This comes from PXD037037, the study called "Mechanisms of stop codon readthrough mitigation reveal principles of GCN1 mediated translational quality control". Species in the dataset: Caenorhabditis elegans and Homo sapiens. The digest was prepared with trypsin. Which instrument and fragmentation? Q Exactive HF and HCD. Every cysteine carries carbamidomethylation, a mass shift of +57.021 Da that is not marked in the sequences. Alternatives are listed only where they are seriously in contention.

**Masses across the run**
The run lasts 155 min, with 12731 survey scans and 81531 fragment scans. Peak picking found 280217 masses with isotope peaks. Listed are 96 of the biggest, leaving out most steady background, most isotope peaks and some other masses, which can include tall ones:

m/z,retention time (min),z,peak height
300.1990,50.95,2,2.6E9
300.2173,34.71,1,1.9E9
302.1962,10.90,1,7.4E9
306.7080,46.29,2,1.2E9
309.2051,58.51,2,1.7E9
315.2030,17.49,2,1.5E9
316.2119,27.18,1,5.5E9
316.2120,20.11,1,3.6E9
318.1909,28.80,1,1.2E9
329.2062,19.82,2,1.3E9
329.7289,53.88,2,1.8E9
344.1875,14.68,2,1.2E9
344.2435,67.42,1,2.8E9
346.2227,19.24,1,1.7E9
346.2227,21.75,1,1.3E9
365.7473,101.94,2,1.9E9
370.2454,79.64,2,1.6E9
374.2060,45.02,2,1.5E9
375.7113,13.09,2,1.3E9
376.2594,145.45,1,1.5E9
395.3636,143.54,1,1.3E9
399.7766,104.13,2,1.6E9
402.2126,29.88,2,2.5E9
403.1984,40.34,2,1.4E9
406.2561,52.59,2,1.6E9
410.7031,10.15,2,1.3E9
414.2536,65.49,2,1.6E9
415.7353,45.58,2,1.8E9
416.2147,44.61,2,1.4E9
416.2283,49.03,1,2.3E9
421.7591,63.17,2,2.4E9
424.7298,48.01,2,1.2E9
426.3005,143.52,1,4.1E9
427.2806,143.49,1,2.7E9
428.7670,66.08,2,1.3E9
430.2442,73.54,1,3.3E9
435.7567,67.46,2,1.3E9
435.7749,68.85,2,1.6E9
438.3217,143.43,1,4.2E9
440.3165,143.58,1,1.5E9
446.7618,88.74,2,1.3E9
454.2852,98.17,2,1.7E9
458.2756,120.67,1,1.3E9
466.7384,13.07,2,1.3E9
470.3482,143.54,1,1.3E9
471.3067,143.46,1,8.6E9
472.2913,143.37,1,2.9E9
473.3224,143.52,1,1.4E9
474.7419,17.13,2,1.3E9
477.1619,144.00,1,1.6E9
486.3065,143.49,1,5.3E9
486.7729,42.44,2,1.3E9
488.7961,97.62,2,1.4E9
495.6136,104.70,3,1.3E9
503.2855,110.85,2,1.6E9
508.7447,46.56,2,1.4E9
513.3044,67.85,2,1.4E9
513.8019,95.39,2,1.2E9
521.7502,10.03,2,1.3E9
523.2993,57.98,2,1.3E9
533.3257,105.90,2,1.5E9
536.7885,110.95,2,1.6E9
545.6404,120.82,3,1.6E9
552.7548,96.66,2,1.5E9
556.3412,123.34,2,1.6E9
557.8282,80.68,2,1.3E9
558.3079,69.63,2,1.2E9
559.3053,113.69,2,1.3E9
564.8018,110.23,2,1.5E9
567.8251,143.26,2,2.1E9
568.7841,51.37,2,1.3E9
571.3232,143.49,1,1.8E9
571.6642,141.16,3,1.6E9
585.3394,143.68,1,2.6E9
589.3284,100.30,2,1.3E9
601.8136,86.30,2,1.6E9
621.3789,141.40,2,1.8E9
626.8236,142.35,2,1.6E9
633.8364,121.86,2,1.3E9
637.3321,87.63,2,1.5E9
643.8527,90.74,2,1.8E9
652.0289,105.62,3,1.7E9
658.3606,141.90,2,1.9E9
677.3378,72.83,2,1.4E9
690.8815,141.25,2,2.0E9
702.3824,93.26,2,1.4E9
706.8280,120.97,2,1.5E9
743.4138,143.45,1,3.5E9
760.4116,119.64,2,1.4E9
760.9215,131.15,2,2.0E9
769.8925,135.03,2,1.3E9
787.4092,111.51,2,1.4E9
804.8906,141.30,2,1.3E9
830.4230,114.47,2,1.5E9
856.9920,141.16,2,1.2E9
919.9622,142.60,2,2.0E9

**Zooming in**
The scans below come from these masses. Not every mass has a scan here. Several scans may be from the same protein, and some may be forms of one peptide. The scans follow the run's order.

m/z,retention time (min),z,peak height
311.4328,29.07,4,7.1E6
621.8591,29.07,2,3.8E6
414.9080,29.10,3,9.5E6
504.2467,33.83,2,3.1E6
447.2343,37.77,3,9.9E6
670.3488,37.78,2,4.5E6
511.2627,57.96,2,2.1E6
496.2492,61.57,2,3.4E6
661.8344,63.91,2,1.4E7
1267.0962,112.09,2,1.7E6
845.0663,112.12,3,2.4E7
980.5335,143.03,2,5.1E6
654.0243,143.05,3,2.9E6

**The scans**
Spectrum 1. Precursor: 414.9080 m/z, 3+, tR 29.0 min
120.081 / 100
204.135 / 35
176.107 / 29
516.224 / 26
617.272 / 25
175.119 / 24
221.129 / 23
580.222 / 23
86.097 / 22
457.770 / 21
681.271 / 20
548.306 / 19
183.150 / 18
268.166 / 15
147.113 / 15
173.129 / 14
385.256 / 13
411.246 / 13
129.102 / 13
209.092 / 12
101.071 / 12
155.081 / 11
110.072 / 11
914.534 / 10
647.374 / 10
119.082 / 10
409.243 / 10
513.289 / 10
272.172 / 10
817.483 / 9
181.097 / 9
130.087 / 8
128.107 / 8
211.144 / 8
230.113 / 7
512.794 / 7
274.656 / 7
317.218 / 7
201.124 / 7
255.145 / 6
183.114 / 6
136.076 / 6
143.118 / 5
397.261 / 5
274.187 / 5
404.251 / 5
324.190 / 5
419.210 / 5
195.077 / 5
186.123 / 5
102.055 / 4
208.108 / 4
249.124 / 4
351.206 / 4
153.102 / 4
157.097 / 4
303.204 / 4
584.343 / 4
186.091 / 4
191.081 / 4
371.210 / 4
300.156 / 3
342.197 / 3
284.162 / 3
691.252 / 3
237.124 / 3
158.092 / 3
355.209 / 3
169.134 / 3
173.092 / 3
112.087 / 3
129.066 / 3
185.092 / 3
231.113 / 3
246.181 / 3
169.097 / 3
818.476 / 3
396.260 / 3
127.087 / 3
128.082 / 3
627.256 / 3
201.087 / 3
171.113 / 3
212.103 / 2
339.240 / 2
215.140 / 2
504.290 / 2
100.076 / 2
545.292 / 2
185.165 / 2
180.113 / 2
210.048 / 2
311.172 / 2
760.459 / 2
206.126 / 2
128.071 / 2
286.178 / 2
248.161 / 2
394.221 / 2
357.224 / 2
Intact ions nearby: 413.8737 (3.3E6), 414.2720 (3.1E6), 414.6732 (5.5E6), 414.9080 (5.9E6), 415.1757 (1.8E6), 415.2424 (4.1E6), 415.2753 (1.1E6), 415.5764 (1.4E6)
Annotation: 175.119 (y1 +R), 274.187 (y2 +V), 411.246 (y3 +H), 206.126 (y3++), 548.306 (y4 +H), 274.656 (y4++), 647.374 (y5 +V), 324.190 (y5++), 760.459 (y6 +L), 817.483 (y7 +G), 409.243 (y7++), 914.534 (y8 +P), 457.770 (y8++), 201.124 (b2 +VT), 158.092 (y1-NH3), 394.221 (y3-NH3), 513.289 (y9-NH3++), 183.114 (b2-H2O), 311.172 (b3-H2O), 173.129 (a2), 268.166 (internal PGL), 504.290 (internal PGLVH), 86.097 (imm L/I), 101.071 (imm Q), 110.072 (imm H), 112.087 (imm R-NH3)
Putative peptide: VTQPGLVHHVR (confidence 0.99)
Source protein: Peptidase M16 N-terminal domain-containing protein (ucr-2.3, Q9TZ33)

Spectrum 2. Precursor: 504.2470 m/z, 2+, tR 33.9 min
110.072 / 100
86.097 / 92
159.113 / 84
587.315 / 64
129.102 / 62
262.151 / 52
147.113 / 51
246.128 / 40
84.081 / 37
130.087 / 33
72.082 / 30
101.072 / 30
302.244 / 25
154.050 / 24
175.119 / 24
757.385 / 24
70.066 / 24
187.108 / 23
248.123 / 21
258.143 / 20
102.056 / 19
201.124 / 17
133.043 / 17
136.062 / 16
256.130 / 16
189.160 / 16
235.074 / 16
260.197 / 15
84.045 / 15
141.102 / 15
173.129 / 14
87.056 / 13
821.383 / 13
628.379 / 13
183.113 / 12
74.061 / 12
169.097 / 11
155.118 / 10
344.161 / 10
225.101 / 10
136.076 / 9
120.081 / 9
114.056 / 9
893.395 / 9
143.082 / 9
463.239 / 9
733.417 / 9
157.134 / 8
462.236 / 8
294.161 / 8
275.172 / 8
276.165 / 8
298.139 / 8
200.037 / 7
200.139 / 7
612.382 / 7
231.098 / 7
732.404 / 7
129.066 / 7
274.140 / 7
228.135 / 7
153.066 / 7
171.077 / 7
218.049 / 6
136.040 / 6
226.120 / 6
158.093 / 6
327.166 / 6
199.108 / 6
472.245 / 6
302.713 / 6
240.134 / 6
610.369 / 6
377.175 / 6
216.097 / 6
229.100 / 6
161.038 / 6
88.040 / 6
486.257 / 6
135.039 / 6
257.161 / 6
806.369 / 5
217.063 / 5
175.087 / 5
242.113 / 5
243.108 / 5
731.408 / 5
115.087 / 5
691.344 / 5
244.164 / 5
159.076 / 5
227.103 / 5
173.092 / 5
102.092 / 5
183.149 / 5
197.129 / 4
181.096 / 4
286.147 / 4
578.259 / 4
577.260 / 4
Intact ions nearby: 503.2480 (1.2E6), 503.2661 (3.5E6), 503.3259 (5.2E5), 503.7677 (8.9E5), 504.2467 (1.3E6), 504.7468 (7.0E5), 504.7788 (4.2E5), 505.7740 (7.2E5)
Annotation: 175.119 (y1 +R), 262.151 (y2 +S), 377.175 (y3 +D), 587.315 (y5 +PL), 294.161 (y5++), 821.383 (y7 +SM(+15.99)), 187.108 (b2 +SV), 274.140 (b3 +S), 158.093 (y1-NH3), 757.385 (y7-CH4SO), 169.097 (b2-H2O), 256.130 (b3-H2O), 159.113 (a2), 472.245 (p-CH4SO++), 70.066 (imm P), 72.082 (imm V), 86.097 (imm L/I), 88.040 (imm D)
Putative peptide: SVSM(+15.99)PLDSR (confidence 0.99)
Source protein: Sperm Specific Transcript (sst-20, Q9TXJ7)

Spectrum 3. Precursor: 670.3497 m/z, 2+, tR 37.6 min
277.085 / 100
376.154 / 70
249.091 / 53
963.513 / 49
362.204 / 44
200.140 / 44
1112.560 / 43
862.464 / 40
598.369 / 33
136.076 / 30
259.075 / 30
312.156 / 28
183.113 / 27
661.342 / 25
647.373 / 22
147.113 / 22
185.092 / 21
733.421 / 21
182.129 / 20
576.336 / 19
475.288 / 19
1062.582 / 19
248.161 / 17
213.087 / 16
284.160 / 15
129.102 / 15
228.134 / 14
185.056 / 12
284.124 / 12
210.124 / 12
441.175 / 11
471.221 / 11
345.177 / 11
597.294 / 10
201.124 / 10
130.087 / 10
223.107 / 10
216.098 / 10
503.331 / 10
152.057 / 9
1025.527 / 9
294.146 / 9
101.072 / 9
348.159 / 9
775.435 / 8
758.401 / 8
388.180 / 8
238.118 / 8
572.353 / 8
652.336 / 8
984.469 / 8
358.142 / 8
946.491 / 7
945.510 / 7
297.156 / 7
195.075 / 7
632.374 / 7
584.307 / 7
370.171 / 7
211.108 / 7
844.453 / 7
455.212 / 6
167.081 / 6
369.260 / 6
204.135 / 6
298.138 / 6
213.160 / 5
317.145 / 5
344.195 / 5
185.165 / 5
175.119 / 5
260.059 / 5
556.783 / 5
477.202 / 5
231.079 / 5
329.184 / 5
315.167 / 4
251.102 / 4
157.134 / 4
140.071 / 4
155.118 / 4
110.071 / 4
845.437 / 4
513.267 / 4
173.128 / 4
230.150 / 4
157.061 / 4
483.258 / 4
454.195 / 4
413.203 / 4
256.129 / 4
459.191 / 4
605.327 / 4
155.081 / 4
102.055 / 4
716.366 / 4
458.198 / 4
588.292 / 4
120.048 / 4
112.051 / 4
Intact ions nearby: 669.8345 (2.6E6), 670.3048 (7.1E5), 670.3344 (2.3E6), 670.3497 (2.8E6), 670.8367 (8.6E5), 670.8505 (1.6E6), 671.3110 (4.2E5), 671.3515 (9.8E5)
Annotation: 147.113 (y1 +K), 503.331 (y4 +SLR), 632.374 (y5 +E), 733.421 (y6 +T), 862.464 (y7 +E), 1025.527 (y8 +Y), 513.267 (y8++), 1112.560 (y9 +S), 556.783 (y9++), 228.134 (b2 +QV), 315.167 (b3 +S), 597.294 (b10++), 129.102 (y1-H2O), 130.087 (y1-NH3), 844.453 (y7-H2O), 845.437 (y7-NH3), 210.124 (b2-H2O), 211.108 (b2-NH3), 297.156 (b3-H2O), 298.138 (b3-NH3), 588.292 (b10-H2O++), 101.072 (a1), 200.140 (a2), 661.342 (p-H2O++), 102.055 (imm E), 136.076 (imm Y)
Putative peptide: QVSYETESLRK (confidence 0.99)
Source protein: Nematode cuticle collagen N-terminal domain-containing protein (col-101, O45105)
Probably co-isolated: M(+15.99)EVTSQATINTK [z=2] - 248.161 (y2), 277.085 (b2), 362.204 (y3), 376.154 (b3), 475.288 (y4), 477.202 (b4), 576.336 (y5), 647.373 (y6), 775.435 (y7), 963.513 (y9), 1062.582 (y10)

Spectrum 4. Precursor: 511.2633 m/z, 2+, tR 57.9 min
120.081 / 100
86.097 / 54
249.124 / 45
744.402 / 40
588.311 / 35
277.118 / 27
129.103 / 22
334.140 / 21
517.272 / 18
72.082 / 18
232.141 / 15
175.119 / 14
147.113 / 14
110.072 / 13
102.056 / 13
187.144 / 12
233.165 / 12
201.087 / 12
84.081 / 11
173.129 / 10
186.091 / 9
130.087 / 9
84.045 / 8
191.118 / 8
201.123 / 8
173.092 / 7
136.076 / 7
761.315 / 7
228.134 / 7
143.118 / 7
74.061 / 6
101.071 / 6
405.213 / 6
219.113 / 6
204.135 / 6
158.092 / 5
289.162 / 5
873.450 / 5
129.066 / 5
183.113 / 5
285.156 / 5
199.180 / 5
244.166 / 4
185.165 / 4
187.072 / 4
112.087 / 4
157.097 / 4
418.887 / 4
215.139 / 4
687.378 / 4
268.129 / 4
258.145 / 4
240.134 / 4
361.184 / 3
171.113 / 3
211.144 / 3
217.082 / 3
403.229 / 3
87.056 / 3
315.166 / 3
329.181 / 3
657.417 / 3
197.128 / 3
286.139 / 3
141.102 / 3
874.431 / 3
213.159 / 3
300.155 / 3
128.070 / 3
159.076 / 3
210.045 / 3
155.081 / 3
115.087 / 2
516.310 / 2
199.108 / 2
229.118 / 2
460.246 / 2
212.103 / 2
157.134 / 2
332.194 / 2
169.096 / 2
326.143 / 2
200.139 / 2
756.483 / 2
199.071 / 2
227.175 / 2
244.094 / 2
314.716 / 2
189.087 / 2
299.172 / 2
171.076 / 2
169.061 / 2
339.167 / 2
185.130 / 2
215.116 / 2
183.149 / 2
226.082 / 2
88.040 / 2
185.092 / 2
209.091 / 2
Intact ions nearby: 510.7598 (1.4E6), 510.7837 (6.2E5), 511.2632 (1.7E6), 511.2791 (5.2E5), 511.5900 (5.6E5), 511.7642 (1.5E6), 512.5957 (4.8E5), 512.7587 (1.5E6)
Annotation: 175.119 (y1 +R), 232.141 (y2 +G), 361.184 (y3 +E), 517.272 (y5 +GV), 588.311 (y6 +A), 687.378 (y7 +V), 744.402 (y8 +G), 873.450 (y9 +E), 277.118 (b2 +FE), 334.140 (b3 +G), 158.092 (y1-NH3), 215.116 (y2-NH3), 249.124 (a2), 101.071 (internal AG-CO), 129.066 (internal AG), 129.103 (internal GV-CO), 143.118 (internal VA-CO), 157.097 (internal GV), 159.076 (internal EG-CO), 169.061 (internal EG-H2O), 171.113 (internal VA), 187.072 (internal EG), 201.123 (internal VE-CO), 228.134 (internal GVA), 229.118 (internal VE), 268.129 (internal EGV-H2O), 285.156 (internal GVAG), 286.139 (internal EGV), 72.082 (imm V), 84.045 (imm E-H2O), 102.056 (imm E), 112.087 (imm R-NH3), 120.081 (imm F)
Putative peptide: FEGVAGVEGR via the M+1 peak (confidence 0.99)
Source protein: Nematode cuticle collagen N-terminal domain-containing protein (col-101, O45105)

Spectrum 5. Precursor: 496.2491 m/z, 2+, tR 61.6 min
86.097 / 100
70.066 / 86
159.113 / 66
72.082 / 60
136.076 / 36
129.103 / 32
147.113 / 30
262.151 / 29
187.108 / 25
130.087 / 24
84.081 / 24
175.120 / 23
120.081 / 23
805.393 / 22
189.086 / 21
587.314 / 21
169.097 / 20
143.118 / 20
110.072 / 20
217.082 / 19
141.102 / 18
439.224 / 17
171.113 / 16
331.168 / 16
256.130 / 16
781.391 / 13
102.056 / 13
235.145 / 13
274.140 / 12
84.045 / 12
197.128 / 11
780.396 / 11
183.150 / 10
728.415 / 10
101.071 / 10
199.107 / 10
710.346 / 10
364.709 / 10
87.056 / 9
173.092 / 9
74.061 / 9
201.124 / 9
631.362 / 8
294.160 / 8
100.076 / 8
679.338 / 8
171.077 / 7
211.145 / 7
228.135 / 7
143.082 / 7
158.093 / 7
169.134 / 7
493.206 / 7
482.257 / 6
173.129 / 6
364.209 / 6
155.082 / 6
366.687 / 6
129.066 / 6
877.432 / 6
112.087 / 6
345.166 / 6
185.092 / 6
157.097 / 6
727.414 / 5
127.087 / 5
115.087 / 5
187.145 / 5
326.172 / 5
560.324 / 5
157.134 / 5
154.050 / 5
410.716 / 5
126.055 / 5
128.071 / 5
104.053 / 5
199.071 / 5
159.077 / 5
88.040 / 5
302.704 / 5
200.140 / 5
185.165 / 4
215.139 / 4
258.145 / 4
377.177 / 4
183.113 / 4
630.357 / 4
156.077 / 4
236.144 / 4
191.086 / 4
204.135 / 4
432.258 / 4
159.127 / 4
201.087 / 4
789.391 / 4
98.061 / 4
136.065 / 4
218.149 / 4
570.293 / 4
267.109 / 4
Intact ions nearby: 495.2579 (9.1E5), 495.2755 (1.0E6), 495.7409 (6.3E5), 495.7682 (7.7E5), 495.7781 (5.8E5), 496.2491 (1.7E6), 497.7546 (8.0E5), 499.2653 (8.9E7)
Compared with scan 2, the neutral mass is about 16.00 Da lighter. Recurring here: scan 2's b2, b3, y1, y2, y3, y5 and y5++. Shifted by that mass: scan 2's y7 to 805.393.
Annotation: 175.120 (y1 +R), 262.151 (y2 +S), 377.177 (y3 +D), 587.314 (y5 +PL), 294.160 (y5++), 805.393 (y7 +SM), 187.108 (b2 +SV), 274.140 (b3 +S), 158.093 (y1-NH3), 570.293 (y5-NH3), 169.097 (b2-H2O), 256.130 (b3-H2O), 159.113 (a2), 326.172 (internal PLD), 70.066 (imm P), 72.082 (imm V), 86.097 (imm L/I), 88.040 (imm D), 104.053 (imm M), 112.087 (imm R-NH3)
Putative peptide: SVSMPLDSR (confidence 0.99)
Source protein: Sperm Specific Transcript (sst-20, Q9TXJ7)

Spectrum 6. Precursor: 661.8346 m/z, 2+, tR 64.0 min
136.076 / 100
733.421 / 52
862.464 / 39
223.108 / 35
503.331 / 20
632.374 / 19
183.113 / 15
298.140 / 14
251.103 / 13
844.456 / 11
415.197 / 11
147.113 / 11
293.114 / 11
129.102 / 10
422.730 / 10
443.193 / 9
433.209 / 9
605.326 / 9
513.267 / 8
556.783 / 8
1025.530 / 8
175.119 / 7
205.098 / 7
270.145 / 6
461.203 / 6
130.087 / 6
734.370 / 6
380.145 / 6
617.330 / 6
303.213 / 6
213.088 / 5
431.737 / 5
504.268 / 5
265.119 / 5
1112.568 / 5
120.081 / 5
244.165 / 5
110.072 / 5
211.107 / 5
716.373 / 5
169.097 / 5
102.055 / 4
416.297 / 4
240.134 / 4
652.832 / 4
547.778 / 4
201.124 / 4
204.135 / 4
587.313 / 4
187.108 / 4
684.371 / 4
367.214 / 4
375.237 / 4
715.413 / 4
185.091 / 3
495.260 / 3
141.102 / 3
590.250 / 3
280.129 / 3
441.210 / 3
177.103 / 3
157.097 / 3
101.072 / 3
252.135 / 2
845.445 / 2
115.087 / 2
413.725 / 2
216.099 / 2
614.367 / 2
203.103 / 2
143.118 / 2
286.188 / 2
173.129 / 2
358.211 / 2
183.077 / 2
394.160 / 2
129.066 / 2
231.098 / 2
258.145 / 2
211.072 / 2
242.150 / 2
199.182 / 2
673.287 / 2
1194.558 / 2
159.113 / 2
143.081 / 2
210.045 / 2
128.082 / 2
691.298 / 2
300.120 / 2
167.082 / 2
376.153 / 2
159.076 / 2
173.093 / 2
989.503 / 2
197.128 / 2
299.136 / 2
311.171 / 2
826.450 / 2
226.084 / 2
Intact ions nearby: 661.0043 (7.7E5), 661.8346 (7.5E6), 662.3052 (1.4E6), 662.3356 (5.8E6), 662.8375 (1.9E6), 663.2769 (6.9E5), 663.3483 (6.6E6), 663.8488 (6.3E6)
Compared with scan 3, the neutral mass is about 17.03 Da lighter. Shared peaks include scan 3's y4, y5, y6, y7, y8, y8++, y9 and y9++. Shifted by that mass: that scan's b2 to 211.107, b3 to 298.140.
Annotation: 147.113 (y1 +K), 303.213 (y2 +R), 416.297 (y3 +L), 503.331 (y4 +S), 632.374 (y5 +E), 733.421 (y6 +T), 367.214 (y6++), 862.464 (y7 +E), 431.737 (y7++), 1025.530 (y8 +Y), 513.267 (y8++), 1112.568 (y9 +S), 556.783 (y9++), 211.107 (b2 +(-17.03)-QV), 298.140 (b3 +S), 461.203 (b4 +Y), 590.250 (b5 +E), 691.298 (b6 +T), 129.102 (y1-H2O), 130.087 (y1-NH3), 286.188 (y2-NH3), 614.367 (y5-H2O), 715.413 (y6-H2O), 358.211 (y6-H2O++), 844.456 (y7-H2O), 845.445 (y7-NH3), 422.730 (y7-H2O++), 547.778 (y9-H2O++), 280.129 (b3-H2O), 443.193 (b4-H2O), 673.287 (b6-H2O), 183.113 (a2), 270.145 (a3), 433.209 (a4), 652.832 (p-H2O++), 159.113 (internal VS-CO), 169.097 (internal VS-H2O), 173.129 (internal SL-CO), 187.108 (internal VS), 201.124 (internal SL), 203.103 (internal ET-CO), 213.088 (internal ET-H2O), 223.108 (internal SY-CO), 231.098 (internal ET), 251.103 (internal SY), 265.119 (internal YE-CO), 293.114 (internal YE), 376.153 (internal YET-H2O), 380.145 (internal SYE), 394.160 (internal YET), 101.072 (imm Q), 102.055 (imm E), 136.076 (imm Y)
Putative peptide: (-17.03)-QVSYETESLRK (confidence 0.99)
Source protein: Nematode cuticle collagen N-terminal domain-containing protein (col-101, O45105)

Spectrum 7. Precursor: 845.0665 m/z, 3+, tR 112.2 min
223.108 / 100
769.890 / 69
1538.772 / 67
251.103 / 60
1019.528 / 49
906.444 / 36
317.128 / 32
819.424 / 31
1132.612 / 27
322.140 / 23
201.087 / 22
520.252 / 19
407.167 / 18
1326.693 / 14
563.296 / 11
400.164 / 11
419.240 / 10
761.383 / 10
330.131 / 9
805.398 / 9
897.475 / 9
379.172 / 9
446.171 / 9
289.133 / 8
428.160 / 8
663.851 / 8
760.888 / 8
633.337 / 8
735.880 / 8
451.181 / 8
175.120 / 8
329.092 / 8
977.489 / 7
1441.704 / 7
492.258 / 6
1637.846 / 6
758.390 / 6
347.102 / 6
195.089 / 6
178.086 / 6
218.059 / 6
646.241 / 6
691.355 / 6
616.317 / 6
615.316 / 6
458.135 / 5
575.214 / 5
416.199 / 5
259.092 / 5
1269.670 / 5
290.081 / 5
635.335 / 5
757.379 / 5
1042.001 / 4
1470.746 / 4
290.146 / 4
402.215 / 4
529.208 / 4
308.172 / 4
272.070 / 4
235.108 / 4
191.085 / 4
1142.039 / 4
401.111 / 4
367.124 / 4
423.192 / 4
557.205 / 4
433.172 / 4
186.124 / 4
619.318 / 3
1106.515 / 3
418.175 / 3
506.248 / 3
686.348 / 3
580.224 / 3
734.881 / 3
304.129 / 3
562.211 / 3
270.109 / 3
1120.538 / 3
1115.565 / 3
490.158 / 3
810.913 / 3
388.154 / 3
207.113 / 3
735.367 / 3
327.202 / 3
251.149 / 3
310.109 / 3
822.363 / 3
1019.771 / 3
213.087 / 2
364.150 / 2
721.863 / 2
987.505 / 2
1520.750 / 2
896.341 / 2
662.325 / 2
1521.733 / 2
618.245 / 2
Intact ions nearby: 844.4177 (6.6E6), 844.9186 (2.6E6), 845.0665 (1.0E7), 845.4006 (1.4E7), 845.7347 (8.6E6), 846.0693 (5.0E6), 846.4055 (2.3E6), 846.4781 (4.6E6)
Annotation: 175.120 (y1 +R), 419.240 (y3 +PF), 563.296 (y5 +GS), 691.355 (y6 +Q), 805.398 (y7 +N), 906.444 (y8 +T), 1019.528 (y9 +I), 1132.612 (y10 +I), 1269.670 (y11 +H), 635.335 (y11++), 1326.693 (y12 +G), 663.851 (y12++), 1441.704 (y13 +D), 1538.772 (y14 +P), 769.890 (y14++), 1637.846 (y15 +V), 819.424 (y15++), 897.475 (y17++ +GV), 977.489 (y18++ +C), 1042.001 (y19++ +E), 1142.039 (y21++ +AE), 251.103 (b2 +SY), 322.140 (b3 +A), 451.181 (b4 +E), 580.224 (b5 +E), 896.341 (b8 +CGV), 1106.515 (b21++), 402.215 (y3-NH3), 1520.750 (y14-H2O), 1521.733 (y14-NH3), 760.888 (y14-H2O++), 761.383 (y14-NH3++), 810.913 (y15-NH3++), 304.129 (b3-H2O), 433.172 (b4-H2O), 562.211 (b5-H2O), 223.108 (a2), 195.089 (internal GH), 201.087 (internal AE), 207.113 (internal YA-CO), 213.087 (internal PD), 218.059 (internal CG), 235.108 (internal YA), 251.149 (internal HI), 259.092 (internal EE), 270.109 (internal PDG), 272.070 (internal EC-H2O), 290.081 (internal EC), 308.172 (internal GHI), 317.128 (internal CGV), 329.092 (internal ECG-H2O), 330.131 (internal AEE), 347.102 (internal ECG), 364.150 (internal YAE), 407.167 (internal PDGH), 416.199 (internal CGVV), 446.171 (internal ECGV), 490.158 (internal AEEC), 520.252 (internal PDGHI), 633.337 (internal PDGHII)
Putative peptide: SYAEECGVVPDGHIITNQGSPFR (confidence 0.99)
Source protein: Peptidase M16 N-terminal domain-containing protein (ucr-2.3, Q9TZ33)

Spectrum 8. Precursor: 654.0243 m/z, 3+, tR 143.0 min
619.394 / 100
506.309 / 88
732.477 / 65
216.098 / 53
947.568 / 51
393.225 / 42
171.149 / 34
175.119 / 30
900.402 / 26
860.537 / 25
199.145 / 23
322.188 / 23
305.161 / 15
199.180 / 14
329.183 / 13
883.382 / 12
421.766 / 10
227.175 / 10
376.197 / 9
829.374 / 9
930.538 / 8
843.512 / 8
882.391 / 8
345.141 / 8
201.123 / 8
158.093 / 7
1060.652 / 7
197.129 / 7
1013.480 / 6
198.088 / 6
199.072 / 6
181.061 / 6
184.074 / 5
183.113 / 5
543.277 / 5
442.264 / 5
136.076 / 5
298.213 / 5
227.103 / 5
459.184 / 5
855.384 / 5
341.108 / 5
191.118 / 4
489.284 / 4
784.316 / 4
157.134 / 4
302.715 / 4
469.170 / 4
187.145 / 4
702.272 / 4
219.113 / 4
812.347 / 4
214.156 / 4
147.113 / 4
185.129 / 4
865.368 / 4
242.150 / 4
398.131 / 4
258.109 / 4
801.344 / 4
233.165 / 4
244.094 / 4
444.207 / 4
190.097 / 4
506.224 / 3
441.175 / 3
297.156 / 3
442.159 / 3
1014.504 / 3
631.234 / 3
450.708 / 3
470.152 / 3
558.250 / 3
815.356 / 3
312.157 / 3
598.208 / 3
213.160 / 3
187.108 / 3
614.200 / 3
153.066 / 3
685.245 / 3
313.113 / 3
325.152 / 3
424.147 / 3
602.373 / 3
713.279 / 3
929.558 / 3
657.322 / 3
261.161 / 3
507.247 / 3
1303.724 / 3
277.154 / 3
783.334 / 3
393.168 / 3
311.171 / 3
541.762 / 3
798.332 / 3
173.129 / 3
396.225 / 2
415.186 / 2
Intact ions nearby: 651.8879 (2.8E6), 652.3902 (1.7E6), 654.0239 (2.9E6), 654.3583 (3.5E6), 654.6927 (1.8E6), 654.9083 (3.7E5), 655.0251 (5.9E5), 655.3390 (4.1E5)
Annotation: 175.119 (y1 +R), 322.188 (y2 +F), 393.225 (y3 +A), 506.309 (y4 +L), 619.394 (y5 +I), 732.477 (y6 +L), 860.537 (y7 +Q), 947.568 (y8 +S), 1060.652 (y9 +I), 199.145 (b2 +VV), 543.277 (b5 +SQE), 657.322 (b6 +N), 829.374 (b8 +N(+0.98)G), 900.402 (b9 +A), 158.093 (y1-NH3), 305.161 (y2-NH3), 376.197 (y3-NH3), 489.284 (y4-NH3), 602.373 (y5-NH3), 843.512 (y7-NH3), 929.558 (y8-H2O), 930.538 (y8-NH3), 396.225 (b4-H2O), 812.347 (b8-NH3), 882.391 (b9-H2O), 883.382 (b9-NH3), 171.149 (a2), 157.134 (internal AI-CO), 173.129 (internal IS-CO), 183.113 (internal IS-H2O), 185.129 (internal AI), 187.108 (internal VS), 191.118 (internal AF-CO), 198.088 (internal SQ-H2O), 199.180 (internal LI-CO), 201.123 (internal IS), 214.156 (internal QL-CO), 216.098 (internal SQ), 219.113 (internal AF), 227.175 (internal LI), 242.150 (internal QL), 244.094 (internal EN), 258.109 (internal QE), 298.213 (internal ILA), 311.171 (internal ISQ-H2O), 329.183 (internal ISQ), 345.141 (internal SQE), 442.264 (internal ISQL), 444.207 (internal VSQE), 459.184 (internal SQEN)
Putative peptide: VVSQENN(+0.98)GAISQLILAFR (confidence 0.90)
Source protein: Peptidase M16 N-terminal domain-containing protein (ucr-2.3, Q9TZ33)

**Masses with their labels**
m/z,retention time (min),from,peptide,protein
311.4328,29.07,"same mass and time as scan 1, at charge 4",VTQPGLVHHVR,ucr-2.3
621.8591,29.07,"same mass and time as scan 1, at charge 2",VTQPGLVHHVR,ucr-2.3
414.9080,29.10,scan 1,VTQPGLVHHVR,ucr-2.3
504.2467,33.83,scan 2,SVSM(+15.99)PLDSR,sst-20
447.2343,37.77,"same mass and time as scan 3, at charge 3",QVSYETESLRK,col-101
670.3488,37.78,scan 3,QVSYETESLRK,col-101
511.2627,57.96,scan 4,FEGVAGVEGR via the M+1 peak,col-101
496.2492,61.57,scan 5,SVSMPLDSR,sst-20
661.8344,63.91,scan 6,(-17.03)-QVSYETESLRK,col-101
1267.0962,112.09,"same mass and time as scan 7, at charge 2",SYAEECGVVPDGHIITNQGSPFR,ucr-2.3
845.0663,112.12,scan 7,SYAEECGVVPDGHIITNQGSPFR,ucr-2.3
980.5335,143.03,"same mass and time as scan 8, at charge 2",VVSQENN(+0.98)GAISQLILAFR,ucr-2.3
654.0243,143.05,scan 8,VVSQENN(+0.98)GAISQLILAFR,ucr-2.3

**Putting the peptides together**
- Scans 1, 7 and 8: 3 peptides of Peptidase M16 N-terminal domain-containing protein (ucr-2.3, Q9TZ33). These scans cover residues 32-49, 57-67 and 214-236 of its 427 residues.
- Scans 3, 4 and 6: 2 peptides of Nematode cuticle collagen N-terminal domain-containing protein (col-101, O45105). These scans cover residues 21-31 and 86-95 of its 327 residues.